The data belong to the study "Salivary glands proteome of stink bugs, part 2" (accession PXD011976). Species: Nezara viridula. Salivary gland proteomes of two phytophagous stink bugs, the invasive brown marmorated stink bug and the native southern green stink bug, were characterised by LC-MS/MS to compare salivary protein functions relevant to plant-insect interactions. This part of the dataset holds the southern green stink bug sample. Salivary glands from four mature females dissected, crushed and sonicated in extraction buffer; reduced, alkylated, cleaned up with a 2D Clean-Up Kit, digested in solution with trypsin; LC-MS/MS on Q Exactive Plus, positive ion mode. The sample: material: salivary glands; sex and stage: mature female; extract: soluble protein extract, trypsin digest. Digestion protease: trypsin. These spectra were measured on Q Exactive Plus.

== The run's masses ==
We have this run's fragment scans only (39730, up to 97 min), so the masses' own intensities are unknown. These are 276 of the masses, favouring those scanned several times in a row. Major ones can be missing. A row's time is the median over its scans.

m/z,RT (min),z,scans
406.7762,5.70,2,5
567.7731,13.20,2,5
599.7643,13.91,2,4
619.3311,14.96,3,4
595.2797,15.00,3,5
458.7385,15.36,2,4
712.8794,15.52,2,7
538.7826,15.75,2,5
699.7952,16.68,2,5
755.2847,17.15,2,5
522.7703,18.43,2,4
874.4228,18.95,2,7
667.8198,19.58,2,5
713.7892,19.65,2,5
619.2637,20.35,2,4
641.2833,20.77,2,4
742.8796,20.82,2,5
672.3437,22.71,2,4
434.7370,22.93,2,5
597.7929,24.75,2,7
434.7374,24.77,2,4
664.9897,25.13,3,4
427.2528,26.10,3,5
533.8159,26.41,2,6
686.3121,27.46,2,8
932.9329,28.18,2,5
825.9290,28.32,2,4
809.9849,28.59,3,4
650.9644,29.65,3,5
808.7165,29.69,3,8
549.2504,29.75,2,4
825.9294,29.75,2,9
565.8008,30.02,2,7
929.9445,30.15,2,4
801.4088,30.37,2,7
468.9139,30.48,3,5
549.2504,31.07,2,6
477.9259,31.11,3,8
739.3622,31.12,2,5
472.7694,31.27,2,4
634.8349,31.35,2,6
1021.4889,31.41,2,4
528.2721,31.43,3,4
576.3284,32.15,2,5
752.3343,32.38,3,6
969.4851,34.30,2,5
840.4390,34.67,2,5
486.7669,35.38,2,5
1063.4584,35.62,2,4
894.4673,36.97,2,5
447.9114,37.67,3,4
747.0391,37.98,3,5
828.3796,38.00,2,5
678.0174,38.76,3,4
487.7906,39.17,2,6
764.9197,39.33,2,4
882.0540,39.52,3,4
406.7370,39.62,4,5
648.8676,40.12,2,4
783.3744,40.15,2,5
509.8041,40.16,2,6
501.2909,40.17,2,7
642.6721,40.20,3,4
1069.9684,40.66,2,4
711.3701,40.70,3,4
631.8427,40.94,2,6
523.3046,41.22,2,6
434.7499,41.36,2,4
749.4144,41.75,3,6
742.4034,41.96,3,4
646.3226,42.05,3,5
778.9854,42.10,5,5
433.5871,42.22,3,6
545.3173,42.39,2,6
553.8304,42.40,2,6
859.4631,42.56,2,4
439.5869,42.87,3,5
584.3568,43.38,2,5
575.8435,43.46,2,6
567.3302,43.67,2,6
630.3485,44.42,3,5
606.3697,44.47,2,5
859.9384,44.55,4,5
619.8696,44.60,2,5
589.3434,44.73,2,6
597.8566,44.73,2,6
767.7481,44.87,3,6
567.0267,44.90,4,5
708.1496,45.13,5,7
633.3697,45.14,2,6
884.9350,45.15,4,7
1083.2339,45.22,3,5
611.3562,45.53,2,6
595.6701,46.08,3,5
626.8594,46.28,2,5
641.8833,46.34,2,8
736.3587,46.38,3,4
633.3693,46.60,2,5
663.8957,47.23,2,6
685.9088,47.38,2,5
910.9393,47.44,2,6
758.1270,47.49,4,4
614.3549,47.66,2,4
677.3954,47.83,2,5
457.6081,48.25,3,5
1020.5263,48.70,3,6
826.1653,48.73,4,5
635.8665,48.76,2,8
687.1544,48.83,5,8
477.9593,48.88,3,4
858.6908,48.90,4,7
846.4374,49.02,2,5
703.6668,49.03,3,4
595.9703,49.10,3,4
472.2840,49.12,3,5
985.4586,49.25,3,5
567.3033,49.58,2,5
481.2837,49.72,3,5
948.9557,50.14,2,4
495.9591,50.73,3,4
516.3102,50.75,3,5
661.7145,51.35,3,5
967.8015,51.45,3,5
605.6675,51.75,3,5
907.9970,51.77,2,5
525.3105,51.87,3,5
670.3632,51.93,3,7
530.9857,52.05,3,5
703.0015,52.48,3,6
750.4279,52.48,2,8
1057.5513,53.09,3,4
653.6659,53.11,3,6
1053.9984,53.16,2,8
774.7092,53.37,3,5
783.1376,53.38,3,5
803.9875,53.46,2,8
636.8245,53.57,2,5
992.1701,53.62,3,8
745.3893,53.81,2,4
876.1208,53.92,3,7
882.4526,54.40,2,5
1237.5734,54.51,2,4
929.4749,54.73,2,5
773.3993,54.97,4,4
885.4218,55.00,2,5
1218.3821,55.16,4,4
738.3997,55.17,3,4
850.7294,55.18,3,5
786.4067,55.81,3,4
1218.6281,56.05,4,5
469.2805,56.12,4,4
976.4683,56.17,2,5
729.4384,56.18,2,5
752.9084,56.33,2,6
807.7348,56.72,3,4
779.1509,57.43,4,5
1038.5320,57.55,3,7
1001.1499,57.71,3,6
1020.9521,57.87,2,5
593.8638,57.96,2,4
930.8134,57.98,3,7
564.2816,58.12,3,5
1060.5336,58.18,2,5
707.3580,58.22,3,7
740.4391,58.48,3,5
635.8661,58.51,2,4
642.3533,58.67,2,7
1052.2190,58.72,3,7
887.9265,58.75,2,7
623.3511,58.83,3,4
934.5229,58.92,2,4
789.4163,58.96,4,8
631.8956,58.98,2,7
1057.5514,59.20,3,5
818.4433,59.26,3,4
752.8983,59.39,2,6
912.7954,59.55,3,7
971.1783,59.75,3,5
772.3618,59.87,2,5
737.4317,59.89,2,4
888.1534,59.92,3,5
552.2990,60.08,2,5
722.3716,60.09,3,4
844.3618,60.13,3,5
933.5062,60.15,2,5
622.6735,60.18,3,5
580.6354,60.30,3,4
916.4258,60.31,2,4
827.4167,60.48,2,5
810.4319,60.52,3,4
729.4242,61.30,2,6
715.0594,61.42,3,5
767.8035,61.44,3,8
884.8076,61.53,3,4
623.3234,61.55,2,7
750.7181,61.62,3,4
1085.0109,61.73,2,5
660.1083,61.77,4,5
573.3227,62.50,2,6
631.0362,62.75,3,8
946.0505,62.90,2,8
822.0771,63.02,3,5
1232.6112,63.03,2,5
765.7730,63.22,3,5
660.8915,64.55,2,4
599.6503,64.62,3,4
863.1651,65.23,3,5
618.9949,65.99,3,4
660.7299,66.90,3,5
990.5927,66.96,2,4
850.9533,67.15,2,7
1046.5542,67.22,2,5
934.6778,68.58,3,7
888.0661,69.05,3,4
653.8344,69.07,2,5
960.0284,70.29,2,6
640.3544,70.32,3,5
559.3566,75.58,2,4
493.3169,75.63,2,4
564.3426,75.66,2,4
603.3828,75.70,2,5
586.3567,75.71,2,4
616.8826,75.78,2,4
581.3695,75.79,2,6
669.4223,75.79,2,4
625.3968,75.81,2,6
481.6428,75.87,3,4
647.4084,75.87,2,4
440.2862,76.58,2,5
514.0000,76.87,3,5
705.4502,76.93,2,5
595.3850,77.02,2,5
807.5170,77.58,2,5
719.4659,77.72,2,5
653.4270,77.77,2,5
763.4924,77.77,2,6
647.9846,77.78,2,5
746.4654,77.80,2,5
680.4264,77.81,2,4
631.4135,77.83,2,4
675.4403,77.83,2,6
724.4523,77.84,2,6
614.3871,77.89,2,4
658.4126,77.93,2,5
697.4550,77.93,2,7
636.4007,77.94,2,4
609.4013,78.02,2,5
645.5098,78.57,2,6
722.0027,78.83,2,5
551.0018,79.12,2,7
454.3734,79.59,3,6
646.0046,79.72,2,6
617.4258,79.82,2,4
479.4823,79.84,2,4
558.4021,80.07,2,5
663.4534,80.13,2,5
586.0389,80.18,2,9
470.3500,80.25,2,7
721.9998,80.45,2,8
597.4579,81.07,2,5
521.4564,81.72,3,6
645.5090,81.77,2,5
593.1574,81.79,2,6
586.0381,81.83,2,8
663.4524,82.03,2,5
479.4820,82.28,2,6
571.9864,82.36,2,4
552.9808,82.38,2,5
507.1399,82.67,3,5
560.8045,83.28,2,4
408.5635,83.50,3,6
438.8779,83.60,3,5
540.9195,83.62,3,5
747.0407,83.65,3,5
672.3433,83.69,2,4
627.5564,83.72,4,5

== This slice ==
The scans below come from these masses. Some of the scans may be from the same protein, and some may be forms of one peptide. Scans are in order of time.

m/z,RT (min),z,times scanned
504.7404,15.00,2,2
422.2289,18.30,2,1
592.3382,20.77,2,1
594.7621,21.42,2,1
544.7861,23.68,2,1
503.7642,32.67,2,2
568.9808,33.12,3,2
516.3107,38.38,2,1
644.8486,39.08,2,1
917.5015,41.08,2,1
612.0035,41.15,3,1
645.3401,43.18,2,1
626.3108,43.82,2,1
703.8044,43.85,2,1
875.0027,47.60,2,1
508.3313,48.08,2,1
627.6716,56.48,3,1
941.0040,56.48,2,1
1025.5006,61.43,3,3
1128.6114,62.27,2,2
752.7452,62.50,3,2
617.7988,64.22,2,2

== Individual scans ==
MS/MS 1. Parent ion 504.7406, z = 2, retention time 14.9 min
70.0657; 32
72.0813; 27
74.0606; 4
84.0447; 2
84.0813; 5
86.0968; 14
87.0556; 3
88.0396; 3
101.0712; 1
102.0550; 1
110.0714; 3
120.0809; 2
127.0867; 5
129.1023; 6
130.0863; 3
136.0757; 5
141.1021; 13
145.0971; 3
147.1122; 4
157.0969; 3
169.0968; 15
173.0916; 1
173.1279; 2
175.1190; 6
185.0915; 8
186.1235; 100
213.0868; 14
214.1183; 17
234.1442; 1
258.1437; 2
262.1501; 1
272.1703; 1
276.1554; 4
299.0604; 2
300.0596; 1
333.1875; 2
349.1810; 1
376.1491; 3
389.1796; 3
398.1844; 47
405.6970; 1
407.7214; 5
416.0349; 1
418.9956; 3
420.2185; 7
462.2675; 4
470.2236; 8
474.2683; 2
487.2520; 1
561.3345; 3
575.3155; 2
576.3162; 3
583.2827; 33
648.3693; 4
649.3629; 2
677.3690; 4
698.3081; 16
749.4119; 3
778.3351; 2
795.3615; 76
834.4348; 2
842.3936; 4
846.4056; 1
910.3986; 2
Labelled peaks: 70.0657 [immonium P], 72.0813 [immonium V], 87.0556 [a1], 88.0396 [immonium D], 136.0757 [immonium Y], 175.1190 [y1], 185.0915 [int PD-CO], 186.1235 [a2], 213.0868 [int PD], 214.1183 [b2], 262.1501 [y2], 333.1875 [y3], 376.1491 [int PDY], 389.1796 [y7-H2O 2+], 398.1844 [y7 2+], 420.2185 [y4], 583.2827 [y5], 698.3081 [y6], 778.3351 [y7-NH3], 795.3615 [y7]
ID: NVPDYSASR [99%]
Protein: Signal peptidase complex subunit 3 (NEZAVI_LOCUS10183, A0A9P0HFJ0)

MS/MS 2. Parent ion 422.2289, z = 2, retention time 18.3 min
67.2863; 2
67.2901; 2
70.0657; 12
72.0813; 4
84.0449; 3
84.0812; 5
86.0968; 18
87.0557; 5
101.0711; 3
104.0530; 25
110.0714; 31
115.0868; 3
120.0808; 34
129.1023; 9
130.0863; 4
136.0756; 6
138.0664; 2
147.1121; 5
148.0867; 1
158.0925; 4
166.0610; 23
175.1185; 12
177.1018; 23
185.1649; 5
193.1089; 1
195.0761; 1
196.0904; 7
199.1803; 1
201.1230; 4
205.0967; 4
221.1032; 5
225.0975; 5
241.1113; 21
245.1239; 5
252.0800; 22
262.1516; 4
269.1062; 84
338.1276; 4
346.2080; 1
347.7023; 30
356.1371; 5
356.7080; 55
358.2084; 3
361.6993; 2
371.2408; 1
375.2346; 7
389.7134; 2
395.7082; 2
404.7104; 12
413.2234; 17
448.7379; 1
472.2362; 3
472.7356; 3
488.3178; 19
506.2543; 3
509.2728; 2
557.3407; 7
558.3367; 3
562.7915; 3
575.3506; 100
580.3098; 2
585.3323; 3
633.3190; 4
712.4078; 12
Labelled peaks: 86.0968 [immonium L/I], 104.0530 [immonium M], 110.0714 [immonium H], 158.0925 [y1-NH3], 175.1185 [y1], 201.1230 [int SL], 225.0975 [int HS], 241.1113 [a2], 245.1239 [y2-NH3], 262.1516 [y2], 269.1062 [b2], 338.1276 [b3-H2O], 347.7023 [y6-H2O 2+], 356.1371 [b3], 356.7080 [y6 2+], 358.2084 [y3-NH3], 375.2346 [y3], 413.2234 [prec-H2O 2+], 488.3178 [y4], 557.3407 [y5-H2O], 575.3506 [y5], 712.4078 [y6]
ID: MHSLLSR [99%]
Protein: Signal peptidase complex subunit 3 (NEZAVI_LOCUS10183, A0A9P0HFJ0)

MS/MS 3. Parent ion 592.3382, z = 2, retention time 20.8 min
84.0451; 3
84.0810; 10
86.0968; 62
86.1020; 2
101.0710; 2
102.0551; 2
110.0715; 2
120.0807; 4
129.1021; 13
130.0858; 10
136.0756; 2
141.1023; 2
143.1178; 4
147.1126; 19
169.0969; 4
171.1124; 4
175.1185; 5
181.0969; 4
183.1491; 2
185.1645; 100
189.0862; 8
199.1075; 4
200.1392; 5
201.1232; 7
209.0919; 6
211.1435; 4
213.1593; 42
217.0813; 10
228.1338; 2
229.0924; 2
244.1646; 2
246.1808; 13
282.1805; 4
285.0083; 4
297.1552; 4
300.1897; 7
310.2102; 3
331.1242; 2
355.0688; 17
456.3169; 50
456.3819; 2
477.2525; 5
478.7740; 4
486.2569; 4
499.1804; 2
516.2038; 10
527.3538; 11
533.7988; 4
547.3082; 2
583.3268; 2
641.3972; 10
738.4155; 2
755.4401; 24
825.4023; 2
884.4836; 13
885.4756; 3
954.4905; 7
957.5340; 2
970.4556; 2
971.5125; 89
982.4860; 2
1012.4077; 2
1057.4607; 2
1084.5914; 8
Labelled peaks: 84.0451 [immonium E-H2O], 84.0810 [immonium K-NH3], 86.0968 [immonium L/I], 102.0551 [immonium E], 129.1021 [y1-H2O], 130.0858 [y1-NH3], 141.1023 [int AP-CO], 147.1126 [y1], 169.0969 [int AP], 183.1491 [int PI-CO], 185.1645 [a2], 189.0862 [int SE-CO], 201.1232 [int LS], 211.1435 [int PI], 213.1593 [b2], 217.0813 [int SE], 229.0924 [int NN], 246.1808 [y2], 282.1805 [b3-H2O], 300.1897 [b3], 310.2102 [int PIV], 331.1242 [int SEN], 456.3169 [y4], 477.2525 [y9-H2O 2+], 486.2569 [y9 2+], 527.3538 [y5], 533.7988 [y10-H2O 2+], 583.3268 [prec-H2O 2+], 641.3972 [y6], 738.4155 [y7-NH3], 755.4401 [y7], 825.4023 [b8], 884.4836 [y8], 954.4905 [y9-NH3], 971.5125 [y9], 1084.5914 [y10]
ID: VLSENNAPIVK [99%]
Protein: Coatomer subunit beta (NEZAVI_LOCUS3390, A0A9P0ECI1)

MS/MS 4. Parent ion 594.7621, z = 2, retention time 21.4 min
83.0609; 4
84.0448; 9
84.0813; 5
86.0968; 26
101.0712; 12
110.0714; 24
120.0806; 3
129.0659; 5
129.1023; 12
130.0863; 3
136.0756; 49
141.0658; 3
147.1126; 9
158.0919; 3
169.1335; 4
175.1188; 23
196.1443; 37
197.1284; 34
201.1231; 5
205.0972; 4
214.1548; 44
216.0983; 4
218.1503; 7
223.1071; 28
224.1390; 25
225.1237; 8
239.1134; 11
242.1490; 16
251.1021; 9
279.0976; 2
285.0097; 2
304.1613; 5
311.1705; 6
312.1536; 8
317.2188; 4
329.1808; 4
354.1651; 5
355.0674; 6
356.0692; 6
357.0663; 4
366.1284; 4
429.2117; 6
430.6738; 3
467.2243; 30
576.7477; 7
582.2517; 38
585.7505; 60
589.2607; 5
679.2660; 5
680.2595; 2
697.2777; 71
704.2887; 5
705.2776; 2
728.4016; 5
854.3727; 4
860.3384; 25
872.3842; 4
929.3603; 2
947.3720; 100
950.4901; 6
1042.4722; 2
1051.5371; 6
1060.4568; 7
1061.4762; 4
Labelled peaks: 84.0448 [immonium E-H2O], 86.0968 [immonium L/I], 101.0712 [a1], 136.0756 [immonium Y], 158.0919 [y1-NH3], 175.1188 [y1], 201.1231 [int LS], 214.1548 [a2], 223.1071 [int SY-CO], 224.1390 [b2-H2O], 225.1237 [b2-NH3], 242.1490 [b2], 251.1021 [int SY], 279.0976 [int YD], 304.1613 [y2], 311.1705 [b3-H2O], 312.1536 [b3-NH3], 329.1808 [b3], 366.1284 [int SYD], 430.6738 [y6 2+], 467.2243 [y3], 582.2517 [y4], 585.7505 [prec-H2O 2+], 589.2607 [b5-H2O], 679.2660 [y5-H2O], 697.2777 [y5], 704.2887 [b6-H2O], 705.2776 [b6-NH3], 860.3384 [y6], 929.3603 [y7-H2O], 947.3720 [y7], 1060.4568 [y8]
ID: QLSYDDYER [99%]
Protein: Coatomer subunit beta (NEZAVI_LOCUS3390, A0A9P0ECI1)

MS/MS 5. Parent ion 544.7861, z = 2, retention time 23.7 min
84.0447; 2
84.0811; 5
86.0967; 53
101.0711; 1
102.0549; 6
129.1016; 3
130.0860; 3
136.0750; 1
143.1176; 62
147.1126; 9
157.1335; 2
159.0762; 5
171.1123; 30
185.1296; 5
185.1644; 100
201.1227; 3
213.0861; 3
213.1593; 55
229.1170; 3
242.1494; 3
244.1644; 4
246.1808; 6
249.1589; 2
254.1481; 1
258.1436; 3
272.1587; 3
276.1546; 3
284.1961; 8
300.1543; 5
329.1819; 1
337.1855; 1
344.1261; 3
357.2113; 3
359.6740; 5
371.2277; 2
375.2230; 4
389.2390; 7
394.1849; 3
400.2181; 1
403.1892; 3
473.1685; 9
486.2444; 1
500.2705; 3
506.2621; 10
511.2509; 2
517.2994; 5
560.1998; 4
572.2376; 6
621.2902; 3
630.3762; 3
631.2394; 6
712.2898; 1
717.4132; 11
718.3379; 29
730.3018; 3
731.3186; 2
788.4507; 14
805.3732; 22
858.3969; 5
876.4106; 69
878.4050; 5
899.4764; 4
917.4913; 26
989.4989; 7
Labelled peaks: 84.0447 [immonium E-H2O], 84.0811 [immonium K-NH3], 86.0967 [immonium L/I], 102.0549 [immonium E], 129.1016 [y1-H2O], 130.0860 [y1-NH3], 147.1126 [y1], 157.1335 [int LA-CO], 159.0762 [int AS], 185.1296 [int LA], 185.1644 [a2], 201.1227 [int EV-CO], 213.0861 [int PD], 213.1593 [b2], 229.1170 [int EV], 246.1808 [y2], 254.1481 [int LAS-H2O], 272.1587 [int LAS], 284.1961 [b3], 344.1261 [int PDM], 357.2113 [y3-H2O], 359.6740 [y6 2+], 371.2277 [b4], 375.2230 [y3], 394.1849 [y7-H2O 2+], 403.1892 [y7 2+], 473.1685 [int PDME], 486.2444 [y9-H2O 2+], 506.2621 [y4], 572.2376 [int PDMEV], 621.2902 [y5], 718.3379 [y6], 805.3732 [y7], 858.3969 [y8-H2O], 876.4106 [y8], 989.4989 [y9]
ID: VLASPDMEVK [99%]
Protein: Coatomer subunit beta (NEZAVI_LOCUS3390, A0A9P0ECI1)
Probably mixed in: AVEASLQLEK/2 at m/z 544.30, with 171.1123 [b2], 276.1546 [y2], 300.1543 [b3], 389.2390 [y3], 517.2994 [y4], 630.3762 [y5], 717.4132 [y6], 788.4507 [y7], 917.4913 [y8]

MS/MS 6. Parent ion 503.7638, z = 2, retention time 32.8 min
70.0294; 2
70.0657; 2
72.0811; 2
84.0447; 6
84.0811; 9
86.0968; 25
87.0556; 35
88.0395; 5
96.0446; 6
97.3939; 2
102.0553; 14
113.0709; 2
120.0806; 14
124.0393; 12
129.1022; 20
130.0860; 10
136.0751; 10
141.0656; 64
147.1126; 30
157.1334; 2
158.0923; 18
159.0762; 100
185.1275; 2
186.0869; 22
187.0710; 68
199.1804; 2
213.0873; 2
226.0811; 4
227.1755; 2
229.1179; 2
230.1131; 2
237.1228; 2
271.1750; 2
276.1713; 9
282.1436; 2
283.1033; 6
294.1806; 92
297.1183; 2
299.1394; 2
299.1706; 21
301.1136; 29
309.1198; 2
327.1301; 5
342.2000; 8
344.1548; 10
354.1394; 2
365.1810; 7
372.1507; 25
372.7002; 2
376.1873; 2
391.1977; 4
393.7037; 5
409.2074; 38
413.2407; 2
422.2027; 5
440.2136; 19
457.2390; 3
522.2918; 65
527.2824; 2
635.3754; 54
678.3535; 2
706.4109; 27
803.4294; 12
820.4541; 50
Labelled peaks: 84.0447 [immonium E-H2O], 84.0811 [immonium K-NH3], 86.0968 [immonium L/I], 87.0556 [immonium N], 88.0395 [immonium D], 102.0553 [immonium E], 120.0806 [immonium F], 129.1022 [y1-H2O], 130.0860 [y1-NH3], 147.1126 [y1], 157.1334 [int AI-CO], 158.0923 [int NA-CO], 159.0762 [a2], 185.1275 [int AI], 186.0869 [int NA], 187.0710 [b2], 199.1804 [int IL-CO], 227.1755 [int IL], 229.1179 [int LD], 276.1713 [y2-H2O], 283.1033 [b3-H2O], 294.1806 [y2], 299.1706 [int NAI], 301.1136 [b3], 342.2000 [int ILD], 344.1548 [a4], 354.1394 [b4-H2O], 372.1507 [b4], 376.1873 [int LDF], 391.1977 [y3-H2O], 409.2074 [y3], 413.2407 [int AILD], 522.2918 [y4], 635.3754 [y5], 706.4109 [y6], 803.4294 [y7-NH3], 820.4541 [y7]
ID: GENAILDFK [99%]
Protein: Signal peptidase complex subunit 3 (NEZAVI_LOCUS10183, A0A9P0HFJ0)

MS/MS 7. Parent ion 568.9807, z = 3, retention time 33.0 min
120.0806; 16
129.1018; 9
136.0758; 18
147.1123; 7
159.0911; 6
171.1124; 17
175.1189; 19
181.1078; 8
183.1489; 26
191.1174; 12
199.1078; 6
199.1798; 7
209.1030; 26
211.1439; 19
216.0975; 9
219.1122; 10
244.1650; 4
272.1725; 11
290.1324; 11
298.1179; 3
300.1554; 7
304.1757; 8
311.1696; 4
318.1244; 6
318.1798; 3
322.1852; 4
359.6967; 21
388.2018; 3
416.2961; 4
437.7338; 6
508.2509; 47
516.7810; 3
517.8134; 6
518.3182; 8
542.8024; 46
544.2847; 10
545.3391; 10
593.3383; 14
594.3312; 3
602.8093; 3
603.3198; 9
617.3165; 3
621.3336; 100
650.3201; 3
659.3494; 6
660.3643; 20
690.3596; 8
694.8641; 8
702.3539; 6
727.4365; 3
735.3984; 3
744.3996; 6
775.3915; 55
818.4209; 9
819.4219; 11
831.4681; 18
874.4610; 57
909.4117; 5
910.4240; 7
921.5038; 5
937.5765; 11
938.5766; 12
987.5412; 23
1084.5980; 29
Labelled peaks: 171.1124 [int LG], 175.1189 [y1], 181.1078 [a2], 183.1489 [int IP-CO], 209.1030 [b2], 211.1439 [int IP], 300.1554 [int LGE], 304.1757 [b3-H2O], 311.1696 [b6 2+], 322.1852 [b3], 359.6967 [b7 2+], 388.2018 [y6 2+], 416.2961 [y3], 437.7338 [y7 2+], 508.2509 [b5], 542.8024 [y9 2+], 545.3391 [y4], 593.3383 [a6], 603.3198 [b6-H2O], 621.3336 [b6], 660.3643 [y5], 775.3915 [y6], 831.4681 [b8], 874.4610 [y7], 987.5412 [y8], 1084.5980 [y9]
ID: HALGEIPLVDDEIKR [99%]
Protein: Coatomer subunit beta (NEZAVI_LOCUS3390, A0A9P0ECI1)

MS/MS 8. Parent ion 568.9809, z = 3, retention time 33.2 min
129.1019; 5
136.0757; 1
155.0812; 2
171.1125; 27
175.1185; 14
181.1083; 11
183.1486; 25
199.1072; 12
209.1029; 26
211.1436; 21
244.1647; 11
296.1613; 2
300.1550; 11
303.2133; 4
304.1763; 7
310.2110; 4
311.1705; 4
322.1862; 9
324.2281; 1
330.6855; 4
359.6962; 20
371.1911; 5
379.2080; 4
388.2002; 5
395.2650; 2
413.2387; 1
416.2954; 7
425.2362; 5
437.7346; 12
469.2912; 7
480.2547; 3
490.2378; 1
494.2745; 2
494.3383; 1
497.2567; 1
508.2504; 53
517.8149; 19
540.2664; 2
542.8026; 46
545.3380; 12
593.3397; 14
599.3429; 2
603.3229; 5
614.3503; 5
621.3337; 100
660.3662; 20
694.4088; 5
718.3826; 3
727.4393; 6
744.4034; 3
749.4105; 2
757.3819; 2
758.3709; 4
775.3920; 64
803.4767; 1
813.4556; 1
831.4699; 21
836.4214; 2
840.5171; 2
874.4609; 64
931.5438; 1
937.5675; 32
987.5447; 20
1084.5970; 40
Same precursor as scan 7 and at about the same time. Shared peaks include that scan's y5, y6, y6 2+, y7, y7 2+, y8, y9 and y9 2+.
Labelled peaks: 171.1125 [int LG], 175.1185 [y1], 181.1083 [a2], 183.1486 [int IP-CO], 209.1029 [b2], 211.1436 [int IP], 300.1550 [int LGE], 303.2133 [y2], 304.1763 [b3-H2O], 310.2110 [int PLV], 311.1705 [b6 2+], 322.1862 [b3], 324.2281 [int IPL], 330.6855 [y5 2+], 359.6962 [b7 2+], 371.1911 [int ALGE], 379.2080 [b4], 388.2002 [y6 2+], 413.2387 [int LGEI], 416.2954 [y3], 425.2362 [int PLVD], 437.7346 [y7 2+], 480.2547 [a5], 490.2378 [b5-H2O], 494.2745 [y8 2+], 508.2504 [b5], 540.2664 [int PLVDD], 542.8026 [y9 2+], 545.3380 [y4], 593.3397 [a6], 599.3429 [y10 2+], 603.3229 [b6-H2O], 621.3337 [b6], 660.3662 [y5], 718.3826 [b7], 757.3819 [y6-H2O], 758.3709 [y6-NH3], 775.3920 [y6], 803.4767 [a8], 813.4556 [b8-H2O], 831.4699 [b8], 874.4609 [y7], 987.5447 [y8], 1084.5970 [y9]
ID: HALGEIPLVDDEIKR [99%]
Protein: Coatomer subunit beta (NEZAVI_LOCUS3390, A0A9P0ECI1)

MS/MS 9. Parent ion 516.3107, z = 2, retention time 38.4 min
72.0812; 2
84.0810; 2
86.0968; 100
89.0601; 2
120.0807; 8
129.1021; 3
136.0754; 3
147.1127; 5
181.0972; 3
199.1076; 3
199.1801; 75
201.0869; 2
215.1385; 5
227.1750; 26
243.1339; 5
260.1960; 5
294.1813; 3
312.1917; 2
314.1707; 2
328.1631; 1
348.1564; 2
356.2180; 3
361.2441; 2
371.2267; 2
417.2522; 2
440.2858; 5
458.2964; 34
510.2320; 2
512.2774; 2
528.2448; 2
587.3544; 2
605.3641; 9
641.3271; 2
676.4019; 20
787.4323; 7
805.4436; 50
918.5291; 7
Labelled peaks: 84.0810 [immonium K-NH3], 86.0968 [immonium L/I], 120.0807 [immonium F], 129.1021 [y1-H2O], 147.1127 [y1], 181.0972 [int PT-H2O], 199.1076 [int PT], 199.1801 [a2], 201.0869 [int EA], 215.1385 [int TI], 227.1750 [b2], 243.1339 [int LE], 260.1960 [y2], 294.1813 [y5-H2O 2+], 312.1917 [int PTI], 314.1707 [int LEA], 348.1564 [int EAF], 356.2180 [b3], 361.2441 [y3], 440.2858 [y4-H2O], 458.2964 [y4], 587.3544 [y5-H2O], 605.3641 [y5], 676.4019 [y6], 787.4323 [y7-H2O], 805.4436 [y7], 918.5291 [y8]
ID: LLEAFPTIK [99%]
Protein: Coatomer subunit beta (NEZAVI_LOCUS3390, A0A9P0ECI1)

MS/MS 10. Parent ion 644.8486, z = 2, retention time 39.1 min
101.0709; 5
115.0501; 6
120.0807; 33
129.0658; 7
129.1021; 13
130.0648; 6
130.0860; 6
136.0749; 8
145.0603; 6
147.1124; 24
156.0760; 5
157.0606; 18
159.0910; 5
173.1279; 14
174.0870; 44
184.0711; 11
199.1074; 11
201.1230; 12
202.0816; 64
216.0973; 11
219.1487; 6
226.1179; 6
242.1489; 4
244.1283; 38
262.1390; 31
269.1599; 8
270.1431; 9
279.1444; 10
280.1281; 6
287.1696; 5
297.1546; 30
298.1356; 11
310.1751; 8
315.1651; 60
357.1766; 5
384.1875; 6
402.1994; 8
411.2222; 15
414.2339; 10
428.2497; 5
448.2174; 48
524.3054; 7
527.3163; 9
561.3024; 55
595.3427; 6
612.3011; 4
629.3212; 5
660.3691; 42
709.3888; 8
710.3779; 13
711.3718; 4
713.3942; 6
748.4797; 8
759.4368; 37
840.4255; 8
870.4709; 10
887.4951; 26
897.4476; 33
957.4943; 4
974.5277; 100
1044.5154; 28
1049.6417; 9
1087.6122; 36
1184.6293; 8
Labelled peaks: 101.0709 [immonium Q], 129.1021 [y1-H2O], 130.0860 [y1-NH3], 147.1124 [y1], 159.0910 [immonium W], 173.1279 [int SL-CO], 174.0870 [a2], 184.0711 [b2-H2O], 201.1230 [int SL], 202.0816 [b2], 216.0973 [int SQ], 244.1283 [y2-H2O], 262.1390 [y2], 287.1696 [a3], 297.1546 [b3-H2O], 298.1356 [b3-NH3], 315.1651 [b3], 384.1875 [b4-H2O], 402.1994 [b4], 414.2339 [int SQVV], 428.2497 [int LSQV], 448.2174 [y3], 561.3024 [y4], 612.3011 [b6-NH3], 629.3212 [b6], 660.3691 [y5], 710.3779 [b7-H2O], 711.3718 [b7-NH3], 759.4368 [y6], 870.4709 [y7-NH3], 887.4951 [y7], 957.4943 [y8-NH3], 974.5277 [y8], 1087.6122 [y9]
ID: NSLSQVVLWDK [99%]
Protein: Signal peptidase complex subunit 3 (NEZAVI_LOCUS10183, A0A9P0HFJ0)
Probably mixed in: SGVFGMNALTYK/2 at m/z 644.32, with 145.0603 [b2], 310.1751 [y2], 411.2222 [y3], 524.3054 [y4], 595.3427 [y5], 709.3888 [y6], 840.4255 [y7], 897.4476 [y8], 1044.5154 [y9]

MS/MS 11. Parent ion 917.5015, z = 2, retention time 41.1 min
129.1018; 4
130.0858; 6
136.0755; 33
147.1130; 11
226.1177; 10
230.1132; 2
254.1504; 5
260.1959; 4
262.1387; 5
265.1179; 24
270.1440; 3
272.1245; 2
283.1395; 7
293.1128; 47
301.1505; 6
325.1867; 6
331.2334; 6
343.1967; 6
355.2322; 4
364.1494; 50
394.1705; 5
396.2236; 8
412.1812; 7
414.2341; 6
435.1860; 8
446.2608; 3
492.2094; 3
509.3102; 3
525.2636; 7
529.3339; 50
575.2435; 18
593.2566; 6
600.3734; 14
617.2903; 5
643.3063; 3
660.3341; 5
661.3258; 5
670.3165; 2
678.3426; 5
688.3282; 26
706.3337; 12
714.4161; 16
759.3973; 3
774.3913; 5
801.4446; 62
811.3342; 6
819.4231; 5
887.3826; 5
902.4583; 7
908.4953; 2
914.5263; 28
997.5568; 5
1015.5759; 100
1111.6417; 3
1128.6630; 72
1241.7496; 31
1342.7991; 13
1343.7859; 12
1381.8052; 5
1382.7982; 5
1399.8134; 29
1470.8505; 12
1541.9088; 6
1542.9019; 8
Labelled peaks: 129.1018 [y1-H2O], 130.0858 [y1-NH3], 136.0755 [immonium Y], 147.1130 [y1], 230.1132 [int AGT], 260.1959 [y2], 265.1179 [a2], 270.1440 [int APT], 272.1245 [int EAA], 283.1395 [int NAP], 293.1128 [b2], 301.1505 [int AAGT], 331.2334 [y3], 343.1967 [int AGTL], 364.1494 [b3], 435.1860 [b4], 492.2094 [b5], 529.3339 [y5], 575.2435 [b6-H2O], 593.2566 [b6], 600.3734 [y6], 678.3426 [a7], 688.3282 [b7-H2O], 706.3337 [b7], 714.4161 [y7], 801.4446 [y8], 819.4231 [b8], 902.4583 [b9-H2O], 908.4953 [prec-H2O 2+], 914.5263 [y9], 997.5568 [y10-H2O], 1015.5759 [y10], 1111.6417 [y11-NH3], 1128.6630 [y11], 1241.7496 [y12], 1342.7991 [y13], 1381.8052 [y14-H2O], 1382.7982 [y14-NH3], 1399.8134 [y14], 1470.8505 [y15]
ID: YEAAGTLITLSNAPTAIK [99%]
Protein: Coatomer subunit beta (NEZAVI_LOCUS3390, A0A9P0ECI1)

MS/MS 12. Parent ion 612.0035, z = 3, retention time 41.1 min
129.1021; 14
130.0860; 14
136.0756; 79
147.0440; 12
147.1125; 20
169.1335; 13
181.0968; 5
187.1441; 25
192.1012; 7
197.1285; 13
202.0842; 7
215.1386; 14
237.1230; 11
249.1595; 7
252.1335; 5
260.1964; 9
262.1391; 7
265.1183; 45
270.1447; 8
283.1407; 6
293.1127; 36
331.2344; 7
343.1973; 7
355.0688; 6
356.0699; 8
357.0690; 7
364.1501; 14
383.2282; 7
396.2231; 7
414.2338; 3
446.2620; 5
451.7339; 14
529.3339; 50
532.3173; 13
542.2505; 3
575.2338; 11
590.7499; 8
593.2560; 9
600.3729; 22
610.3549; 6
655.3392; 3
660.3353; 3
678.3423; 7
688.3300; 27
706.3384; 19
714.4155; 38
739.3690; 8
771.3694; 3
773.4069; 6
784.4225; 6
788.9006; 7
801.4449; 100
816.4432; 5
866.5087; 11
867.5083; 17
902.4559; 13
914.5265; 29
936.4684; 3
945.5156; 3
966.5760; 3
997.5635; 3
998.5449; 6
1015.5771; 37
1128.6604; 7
Same neutral mass as scan 11, in a different charge state and at about the same time. Recurring here: that scan's y3, y5, y6, y7, y8, y9, y10 and y11.
Labelled peaks: 129.1021 [y1-H2O], 130.0860 [y1-NH3], 136.0756 [immonium Y], 147.1125 [y1], 187.1441 [int TL-CO], 197.1285 [int TL-H2O], 215.1386 [int TL], 252.1335 [int APT-H2O], 260.1964 [y2], 265.1183 [a2], 270.1447 [int APT], 283.1407 [int NAP], 293.1127 [b2], 331.2344 [y3], 343.1973 [int AGTL], 364.1501 [b3], 383.2282 [int PTAI], 529.3339 [y5], 593.2560 [b6], 600.3729 [y6], 678.3423 [a7], 688.3300 [b7-H2O], 706.3384 [b7], 714.4155 [y7], 784.4225 [y8-NH3], 801.4449 [y8], 902.4559 [b9-H2O], 914.5265 [y9], 997.5635 [y10-H2O], 998.5449 [y10-NH3], 1015.5771 [y10], 1128.6604 [y11]
ID: YEAAGTLITLSNAPTAIK [99%]
Protein: Coatomer subunit beta (NEZAVI_LOCUS3390, A0A9P0ECI1)

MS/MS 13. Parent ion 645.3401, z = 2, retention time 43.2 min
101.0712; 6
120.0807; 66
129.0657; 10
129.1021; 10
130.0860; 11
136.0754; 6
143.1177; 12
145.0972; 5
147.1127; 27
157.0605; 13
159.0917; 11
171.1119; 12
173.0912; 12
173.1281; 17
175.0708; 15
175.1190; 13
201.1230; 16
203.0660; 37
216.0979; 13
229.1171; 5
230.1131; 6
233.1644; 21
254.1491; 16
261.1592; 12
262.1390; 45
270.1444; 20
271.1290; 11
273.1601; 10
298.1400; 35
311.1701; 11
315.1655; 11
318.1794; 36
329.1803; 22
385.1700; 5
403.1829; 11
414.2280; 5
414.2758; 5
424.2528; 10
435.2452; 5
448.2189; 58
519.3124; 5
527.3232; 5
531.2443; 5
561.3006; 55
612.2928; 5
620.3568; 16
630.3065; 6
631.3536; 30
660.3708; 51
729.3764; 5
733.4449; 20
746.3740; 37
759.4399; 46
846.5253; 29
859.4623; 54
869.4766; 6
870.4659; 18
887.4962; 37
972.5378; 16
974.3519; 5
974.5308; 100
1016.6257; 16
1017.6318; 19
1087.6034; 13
Against scan 10, the neutral mass is about 0.98 Da heavier. Recurring here: scan 10's y2, y3, y4, y5, y6, y7, y8 and y9. Shifted by that mass: scan 10's b2 to 203.0660, b4 to 403.1829, b6 to 630.3065.
Labelled peaks: 101.0712 [immonium Q], 129.1021 [y1-H2O], 130.0860 [y1-NH3], 147.1127 [y1], 159.0917 [immonium W], 173.1281 [int SL-CO], 175.0708 [a2], 201.1230 [int SL], 203.0660 [b2], 216.0979 [int SQ], 262.1390 [y2], 298.1400 [b3-H2O], 311.1701 [int LSQ-H2O], 315.1655 [int SQV], 329.1803 [int LSQ], 385.1700 [b4-H2O], 403.1829 [b4], 435.2452 [y7-H2O 2+], 448.2189 [y3], 531.2443 [b5], 561.3006 [y4], 612.2928 [b6-H2O], 630.3065 [b6], 660.3708 [y5], 729.3764 [b7], 759.4399 [y6], 870.4659 [y7-NH3], 887.4962 [y7], 974.5308 [y8], 1087.6034 [y9]
ID: N[+0.9840]SLSQVVLWDK [98%]
Protein: Signal peptidase complex subunit 3 (NEZAVI_LOCUS10183, A0A9P0HFJ0)

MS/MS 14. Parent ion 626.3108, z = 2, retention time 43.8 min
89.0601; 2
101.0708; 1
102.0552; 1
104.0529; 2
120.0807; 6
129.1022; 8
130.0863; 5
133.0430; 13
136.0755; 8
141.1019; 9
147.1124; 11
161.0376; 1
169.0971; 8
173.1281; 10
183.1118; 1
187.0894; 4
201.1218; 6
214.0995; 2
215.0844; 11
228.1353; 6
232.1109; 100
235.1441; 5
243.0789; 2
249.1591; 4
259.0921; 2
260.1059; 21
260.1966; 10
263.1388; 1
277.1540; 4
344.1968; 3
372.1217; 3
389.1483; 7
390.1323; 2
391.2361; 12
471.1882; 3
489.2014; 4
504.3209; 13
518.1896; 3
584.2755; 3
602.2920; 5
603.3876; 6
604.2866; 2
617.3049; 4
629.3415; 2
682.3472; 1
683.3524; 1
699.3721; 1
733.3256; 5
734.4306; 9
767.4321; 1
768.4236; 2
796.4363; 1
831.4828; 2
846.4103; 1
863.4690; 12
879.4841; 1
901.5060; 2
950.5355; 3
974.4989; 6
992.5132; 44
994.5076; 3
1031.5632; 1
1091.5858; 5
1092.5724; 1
Labelled peaks: 102.0552 [immonium E], 104.0529 [immonium M], 129.1022 [y1-H2O], 130.0863 [y1-NH3], 133.0430 [a1], 147.1124 [y1], 232.1109 [a2], 259.0921 [int EE], 260.1059 [b2], 260.1966 [y2], 344.1968 [int MVL], 372.1217 [int EEM-H2O], 389.1483 [b3], 390.1323 [int EEM], 391.2361 [y3], 489.2014 [int VEEM], 504.3209 [y4], 518.1896 [b4], 603.3876 [y5], 617.3049 [prec-H2O 2+], 734.4306 [y6], 863.4690 [y7], 974.4989 [y8-H2O], 992.5132 [y8], 1091.5858 [y9]
ID: C[+57.0215]VEEMVLMLK [99%]
Protein: Coatomer subunit beta (NEZAVI_LOCUS3390, A0A9P0ECI1)

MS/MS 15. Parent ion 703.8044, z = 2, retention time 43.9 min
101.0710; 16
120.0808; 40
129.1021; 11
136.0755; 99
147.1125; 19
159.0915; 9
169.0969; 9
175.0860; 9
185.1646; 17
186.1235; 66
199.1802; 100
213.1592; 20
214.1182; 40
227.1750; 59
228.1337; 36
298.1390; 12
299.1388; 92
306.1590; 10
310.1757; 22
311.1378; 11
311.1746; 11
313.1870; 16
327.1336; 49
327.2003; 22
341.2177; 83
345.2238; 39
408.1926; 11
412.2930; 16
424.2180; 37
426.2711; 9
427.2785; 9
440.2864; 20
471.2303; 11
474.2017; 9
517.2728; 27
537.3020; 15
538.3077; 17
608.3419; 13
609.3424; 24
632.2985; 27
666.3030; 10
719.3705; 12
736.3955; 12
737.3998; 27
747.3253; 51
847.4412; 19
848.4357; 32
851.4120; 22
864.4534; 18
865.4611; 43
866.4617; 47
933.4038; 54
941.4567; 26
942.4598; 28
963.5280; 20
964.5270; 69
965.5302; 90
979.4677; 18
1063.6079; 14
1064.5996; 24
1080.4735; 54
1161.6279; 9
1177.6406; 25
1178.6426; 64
Labelled peaks: 120.0808 [immonium F], 136.0755 [immonium Y], 159.0915 [immonium W], 299.1388 [a2], 327.1336 [b2], 345.2238 [y3], 474.2017 [b3], 517.2728 [y5], 632.2985 [y6], 747.3253 [y7], 933.4038 [y8], 1080.4735 [y9]
ID: YYFWDDGN[+0.9840]GLR [98%]
Protein: Signal peptidase complex subunit 3 (NEZAVI_LOCUS10183, A0A9P0HFJ0)

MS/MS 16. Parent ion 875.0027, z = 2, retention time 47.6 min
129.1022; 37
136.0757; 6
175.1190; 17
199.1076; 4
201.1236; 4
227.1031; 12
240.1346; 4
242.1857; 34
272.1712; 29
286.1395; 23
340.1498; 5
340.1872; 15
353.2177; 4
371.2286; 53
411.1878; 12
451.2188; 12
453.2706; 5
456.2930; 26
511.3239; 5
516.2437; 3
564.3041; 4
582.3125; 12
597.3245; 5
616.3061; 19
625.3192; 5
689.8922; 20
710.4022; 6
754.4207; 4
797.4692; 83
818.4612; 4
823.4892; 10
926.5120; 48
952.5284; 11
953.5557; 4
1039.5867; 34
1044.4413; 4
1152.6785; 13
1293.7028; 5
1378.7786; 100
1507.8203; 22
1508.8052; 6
Labelled peaks: 175.1190 [y1], 199.1076 [int EP-CO], 227.1031 [int EP], 242.1857 [b2], 340.1872 [int PEL], 353.2177 [b3-H2O], 371.2286 [b3], 453.2706 [int PELL], 456.2930 [y4], 582.3125 [int PELLE], 597.3245 [b5], 689.8922 [y12 2+], 710.4022 [b6], 754.4207 [y13 2+], 797.4692 [y7], 818.4612 [y14 2+], 823.4892 [b7], 926.5120 [y8], 952.5284 [b8], 1039.5867 [y9], 1152.6785 [y10], 1293.7028 [b11], 1378.7786 [y12], 1507.8203 [y13]
ID: LKEPELLEPLMPAIR [99%]
Protein: Coatomer subunit beta (NEZAVI_LOCUS3390, A0A9P0ECI1)

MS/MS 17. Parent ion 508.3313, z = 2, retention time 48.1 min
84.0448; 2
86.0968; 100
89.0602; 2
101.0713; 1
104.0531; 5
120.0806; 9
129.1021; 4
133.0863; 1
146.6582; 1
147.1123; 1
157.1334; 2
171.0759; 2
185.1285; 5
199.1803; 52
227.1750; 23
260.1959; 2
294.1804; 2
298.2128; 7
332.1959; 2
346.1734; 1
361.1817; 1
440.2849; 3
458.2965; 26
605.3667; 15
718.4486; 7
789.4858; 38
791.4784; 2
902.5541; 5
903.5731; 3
Labelled peaks: 86.0968 [immonium L/I], 120.0806 [immonium F], 129.1021 [y1-H2O], 147.1123 [y1], 157.1334 [int LA-CO], 185.1285 [int LA], 199.1803 [a2], 227.1750 [b2], 260.1959 [y2], 294.1804 [y5-H2O 2+], 298.2128 [b3], 332.1959 [int AIF], 346.1734 [int FPT], 440.2849 [y4-H2O], 458.2965 [y4], 605.3667 [y5], 718.4486 [y6], 789.4858 [y7]
ID: ILAIFPTLK [99%]
Protein: ZZ-type domain-containing protein (NEZAVI_LOCUS62, A0A9P0E6P8)

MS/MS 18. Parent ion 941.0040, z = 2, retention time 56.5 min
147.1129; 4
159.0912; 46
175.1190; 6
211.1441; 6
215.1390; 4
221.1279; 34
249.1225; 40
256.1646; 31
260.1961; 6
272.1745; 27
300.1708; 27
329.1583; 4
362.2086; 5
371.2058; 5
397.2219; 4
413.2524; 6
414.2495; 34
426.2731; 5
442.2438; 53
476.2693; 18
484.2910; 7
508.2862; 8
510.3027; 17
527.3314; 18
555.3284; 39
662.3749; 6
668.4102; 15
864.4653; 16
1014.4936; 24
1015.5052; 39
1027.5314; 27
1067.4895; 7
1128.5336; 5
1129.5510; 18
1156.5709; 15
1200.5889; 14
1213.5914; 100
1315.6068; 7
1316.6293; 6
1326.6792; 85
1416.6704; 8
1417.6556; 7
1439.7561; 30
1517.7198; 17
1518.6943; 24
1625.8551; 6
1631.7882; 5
Labelled peaks: 147.1129 [y1], 159.0912 [immonium W], 256.1646 [b3], 260.1961 [y2], 272.1745 [int LW-CO], 300.1708 [int LW], 371.2058 [int ALW], 413.2524 [int LWI], 414.2495 [a4], 442.2438 [b4], 476.2693 [y4], 484.2910 [int ALWI], 527.3314 [a5], 555.3284 [b5], 662.3749 [y6], 668.4102 [b6], 864.4653 [y8], 1027.5314 [y9], 1156.5709 [y10], 1213.5914 [y11], 1326.6792 [y12], 1439.7561 [y13], 1625.8551 [y14]
ID: AALWILGEYTTSVTDIK [99%]
Protein: Coatomer subunit beta (NEZAVI_LOCUS3390, A0A9P0ECI1)

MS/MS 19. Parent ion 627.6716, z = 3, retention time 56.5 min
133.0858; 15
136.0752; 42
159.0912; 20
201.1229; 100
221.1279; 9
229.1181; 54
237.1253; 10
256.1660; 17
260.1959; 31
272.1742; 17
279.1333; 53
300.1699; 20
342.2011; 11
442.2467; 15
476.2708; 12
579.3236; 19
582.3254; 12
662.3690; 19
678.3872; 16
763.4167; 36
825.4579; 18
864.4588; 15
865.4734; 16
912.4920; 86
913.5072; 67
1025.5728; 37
The same neutral mass as scan 18, in a different charge state and at about the same time. The peaks in common include scan 18's b3, b4, y2, y4, y6 and y8.
Labelled peaks: 136.0752 [immonium Y], 159.0912 [immonium W], 256.1660 [b3], 260.1959 [y2], 442.2467 [b4], 476.2708 [y4], 662.3690 [y6], 763.4167 [y7], 864.4588 [y8]
ID: AALWILGEYTTSVTDIK [90%]
Protein: Coatomer subunit beta (NEZAVI_LOCUS3390, A0A9P0ECI1)

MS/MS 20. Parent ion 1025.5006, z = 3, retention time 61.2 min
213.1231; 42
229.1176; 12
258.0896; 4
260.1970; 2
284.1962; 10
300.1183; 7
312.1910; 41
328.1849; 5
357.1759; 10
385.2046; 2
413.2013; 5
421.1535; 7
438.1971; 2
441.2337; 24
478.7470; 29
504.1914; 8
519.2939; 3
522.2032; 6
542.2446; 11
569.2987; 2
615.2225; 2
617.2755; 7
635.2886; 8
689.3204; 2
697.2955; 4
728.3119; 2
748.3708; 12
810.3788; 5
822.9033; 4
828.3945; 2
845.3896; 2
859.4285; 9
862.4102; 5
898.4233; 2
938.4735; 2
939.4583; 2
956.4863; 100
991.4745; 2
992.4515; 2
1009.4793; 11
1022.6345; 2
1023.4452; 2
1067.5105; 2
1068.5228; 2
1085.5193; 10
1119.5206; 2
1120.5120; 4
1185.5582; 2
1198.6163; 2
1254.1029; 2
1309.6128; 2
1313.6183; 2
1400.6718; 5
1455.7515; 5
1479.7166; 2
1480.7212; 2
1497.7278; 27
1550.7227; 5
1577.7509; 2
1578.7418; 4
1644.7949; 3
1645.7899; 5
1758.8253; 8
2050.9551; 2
Labelled peaks: 213.1231 [b2], 229.1176 [int VE], 258.0896 [int PC[+57.0215]], 260.1970 [y2], 284.1962 [a3], 300.1183 [int PSD], 312.1910 [b3], 328.1849 [int VVE], 357.1759 [int VEQ], 413.2013 [int PSDL], 421.1535 [int PC[+57.0215]Y], 438.1971 [int EPPN], 441.2337 [b4], 478.7470 [y8 2+], 519.2939 [y4], 522.2032 [int PC[+57.0215]YT], 542.2446 [int PSDLE], 569.2987 [b5], 635.2886 [int PC[+57.0215]YTL], 697.2955 [int PPNEMQ], 748.3708 [int PC[+57.0215]YTLI], 822.9033 [y14 2+], 859.4285 [y7], 938.4735 [y8-H2O], 939.4583 [y8-NH3], 956.4863 [y8], 1067.5105 [y9-H2O], 1068.5228 [y9-H2O 13C], 1085.5193 [y9], 1185.5582 [b10-H2O], 1198.6163 [y10], 1313.6183 [y11], 1400.6718 [y12], 1479.7166 [y13-H2O], 1480.7212 [y13-NH3], 1497.7278 [y13], 1577.7509 [b13], 1578.7418 [b13 13C], 1644.7949 [y14], 1758.8253 [y15]
ID: [+42.0106]-AVVEQPC[+57.0215]YTLINFPSDLEPPNEMQLK [99%]
Protein: Coatomer subunit beta (NEZAVI_LOCUS3390, A0A9P0ECI1)

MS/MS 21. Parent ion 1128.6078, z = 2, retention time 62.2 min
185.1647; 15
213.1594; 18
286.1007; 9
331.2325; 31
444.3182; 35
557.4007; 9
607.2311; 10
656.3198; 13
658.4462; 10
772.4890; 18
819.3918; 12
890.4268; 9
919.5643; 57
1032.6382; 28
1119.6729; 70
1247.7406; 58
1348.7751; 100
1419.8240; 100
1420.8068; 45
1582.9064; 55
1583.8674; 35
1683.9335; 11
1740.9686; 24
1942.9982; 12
Labelled peaks: 185.1647 [a2], 213.1594 [b2], 331.2325 [y3], 444.3182 [y4], 557.4007 [y5], 656.3198 [b7-H2O], 658.4462 [y6], 772.4890 [y7], 819.3918 [b8-H2O], 890.4268 [b9-H2O], 919.5643 [y8], 1032.6382 [y9], 1119.6729 [y10], 1247.7406 [y11], 1348.7751 [y12], 1419.8240 [y13], 1582.9064 [y14], 1683.9335 [y15], 1740.9686 [y16], 1942.9982 [y18]
ID: LVTSDGTYATQSIFNTILAIK [99%]
Protein: Coatomer subunit beta (NEZAVI_LOCUS3390, A0A9P0ECI1)

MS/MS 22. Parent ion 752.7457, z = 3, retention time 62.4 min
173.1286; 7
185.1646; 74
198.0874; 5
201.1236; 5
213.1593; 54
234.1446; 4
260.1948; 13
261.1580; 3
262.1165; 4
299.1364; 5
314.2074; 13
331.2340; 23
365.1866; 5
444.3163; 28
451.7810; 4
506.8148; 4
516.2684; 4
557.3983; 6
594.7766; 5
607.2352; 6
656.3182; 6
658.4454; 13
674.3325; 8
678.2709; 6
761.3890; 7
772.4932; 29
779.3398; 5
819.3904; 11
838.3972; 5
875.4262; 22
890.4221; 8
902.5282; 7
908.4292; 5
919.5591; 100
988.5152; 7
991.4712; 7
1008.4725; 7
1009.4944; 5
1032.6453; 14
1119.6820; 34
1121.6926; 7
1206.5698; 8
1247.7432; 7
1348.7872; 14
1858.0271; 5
The same neutral mass as scan 21, in a different charge state and at about the same time. Recurring here: scan 21's y5, y6, y7, y8, y9, y10, y11 and y12.
Labelled peaks: 173.1286 [int VT-CO], 185.1646 [a2], 201.1236 [int VT], 213.1593 [b2], 260.1948 [y2], 261.1580 [int IF], 262.1165 [int FN], 314.2074 [b3], 331.2340 [y3], 444.3163 [y4], 516.2684 [b5], 557.3983 [y5], 656.3182 [b7-H2O], 658.4454 [y6], 674.3325 [b7], 772.4932 [y7], 819.3904 [b8-H2O], 890.4221 [b9-H2O], 902.5282 [y8-NH3], 908.4292 [b9], 919.5591 [y8], 991.4712 [b10-H2O], 1009.4944 [b10], 1032.6453 [y9], 1119.6820 [y10], 1206.5698 [b12-H2O], 1247.7432 [y11], 1348.7872 [y12]
ID: LVTSDGTYATQSIFNTILAIK [99%]
Protein: Coatomer subunit beta (NEZAVI_LOCUS3390, A0A9P0ECI1)
Probably mixed in: AVANETGAFFFLINGPEIMSK/3 at m/z 752.72, with 234.1446 [y2], 365.1866 [y3], 761.3890 [y7], 875.4262 [y8], 988.5152 [y9], 1008.4725 [b10]

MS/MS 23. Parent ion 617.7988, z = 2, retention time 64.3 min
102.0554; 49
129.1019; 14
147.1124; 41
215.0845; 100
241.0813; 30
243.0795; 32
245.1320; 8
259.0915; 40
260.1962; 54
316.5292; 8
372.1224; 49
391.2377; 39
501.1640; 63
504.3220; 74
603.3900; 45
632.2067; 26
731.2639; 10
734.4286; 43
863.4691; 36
Compared with scan 14, the neutral mass is about 17.02 Da lighter. Shared peaks include scan 14's y1, y2, y3, y4, y5, y6 and y7. Shifted by that mass: that scan's b2 to 243.0795, b3 to 372.1224, b4 to 501.1640.
Labelled peaks: 102.0554 [immonium E], 129.1019 [y1-H2O], 147.1124 [y1], 215.0845 [a2], 241.0813 [int EE-H2O], 243.0795 [b2], 245.1320 [int LM], 259.0915 [int EE], 260.1962 [y2], 372.1224 [b3], 391.2377 [y3], 501.1640 [b4], 504.3220 [y4], 603.3900 [y5], 632.2067 [b5], 731.2639 [b6], 734.4286 [y6], 863.4691 [y7]
ID: C[+39.9949]VEEMVLMLK [75%]
Protein: Coatomer subunit beta (NEZAVI_LOCUS3390, A0A9P0ECI1), if the peptide is right

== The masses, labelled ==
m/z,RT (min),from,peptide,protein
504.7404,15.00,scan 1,NVPDYSASR,Signal peptidase complex subunit 3 (A0A9P0HFJ0)
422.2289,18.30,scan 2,MHSLLSR,Signal peptidase complex subunit 3 (A0A9P0HFJ0)
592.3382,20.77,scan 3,VLSENNAPIVK,Coatomer subunit beta (A0A9P0ECI1)
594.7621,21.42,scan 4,QLSYDDYER,Coatomer subunit beta (A0A9P0ECI1)
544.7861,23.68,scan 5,VLASPDMEVK,Coatomer subunit beta (A0A9P0ECI1)
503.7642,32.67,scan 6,GENAILDFK,Signal peptidase complex subunit 3 (A0A9P0HFJ0)
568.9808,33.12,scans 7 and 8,HALGEIPLVDDEIKR,Coatomer subunit beta (A0A9P0ECI1)
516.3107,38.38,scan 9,LLEAFPTIK,Coatomer subunit beta (A0A9P0ECI1)
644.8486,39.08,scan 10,NSLSQVVLWDK,Signal peptidase complex subunit 3 (A0A9P0HFJ0)
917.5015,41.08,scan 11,YEAAGTLITLSNAPTAIK,Coatomer subunit beta (A0A9P0ECI1)
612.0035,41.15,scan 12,YEAAGTLITLSNAPTAIK,Coatomer subunit beta (A0A9P0ECI1)
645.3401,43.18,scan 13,N[+0.9840]SLSQVVLWDK,Signal peptidase complex subunit 3 (A0A9P0HFJ0)
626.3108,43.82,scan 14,C[+57.0215]VEEMVLMLK,Coatomer subunit beta (A0A9P0ECI1)
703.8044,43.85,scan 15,YYFWDDGN[+0.9840]GLR,Signal peptidase complex subunit 3 (A0A9P0HFJ0)
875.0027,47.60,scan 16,LKEPELLEPLMPAIR,Coatomer subunit beta (A0A9P0ECI1)
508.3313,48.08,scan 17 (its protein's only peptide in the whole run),ILAIFPTLK,ZZ-type domain-containing protein (A0A9P0E6P8) (rests on one peptide)
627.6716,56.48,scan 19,AALWILGEYTTSVTDIK,Coatomer subunit beta (A0A9P0ECI1)
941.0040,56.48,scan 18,AALWILGEYTTSVTDIK,Coatomer subunit beta (A0A9P0ECI1)
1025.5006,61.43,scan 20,[+42.0106]-AVVEQPC[+57.0215]YTLINFPSDLEPPNEMQLK,Coatomer subunit beta (A0A9P0ECI1)
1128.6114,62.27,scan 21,LVTSDGTYATQSIFNTILAIK,Coatomer subunit beta (A0A9P0ECI1)
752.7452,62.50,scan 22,LVTSDGTYATQSIFNTILAIK,Coatomer subunit beta (A0A9P0ECI1)
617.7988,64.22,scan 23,C[+39.9949]VEEMVLMLK (uncertain),"Coatomer subunit beta (A0A9P0ECI1), if the peptide is right"

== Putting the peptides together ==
- Scans 1, 2, 6, 10, 13 and 15: 5 peptides of Signal peptidase complex subunit 3 (NEZAVI_LOCUS10183, A0A9P0HFJ0). These scans cover residues 1-7, 50-58, 98-108, 113-121 and 127-137 of its 179 residues.
- Scans 3, 4, 5, 7, 8, 9, 11, 12, 14, 16, 18, 19, 20, 21 and 22: 11 peptides of Coatomer subunit beta (NEZAVI_LOCUS3390, A0A9P0ECI1). These scans cover residues 2-27, 127-141, 262-279, 328-337, 352-361, 442-450, 457-473, 481-495, 512-532, 601-609 and 616-626 of its 955 residues. Scan 23 may belong here too.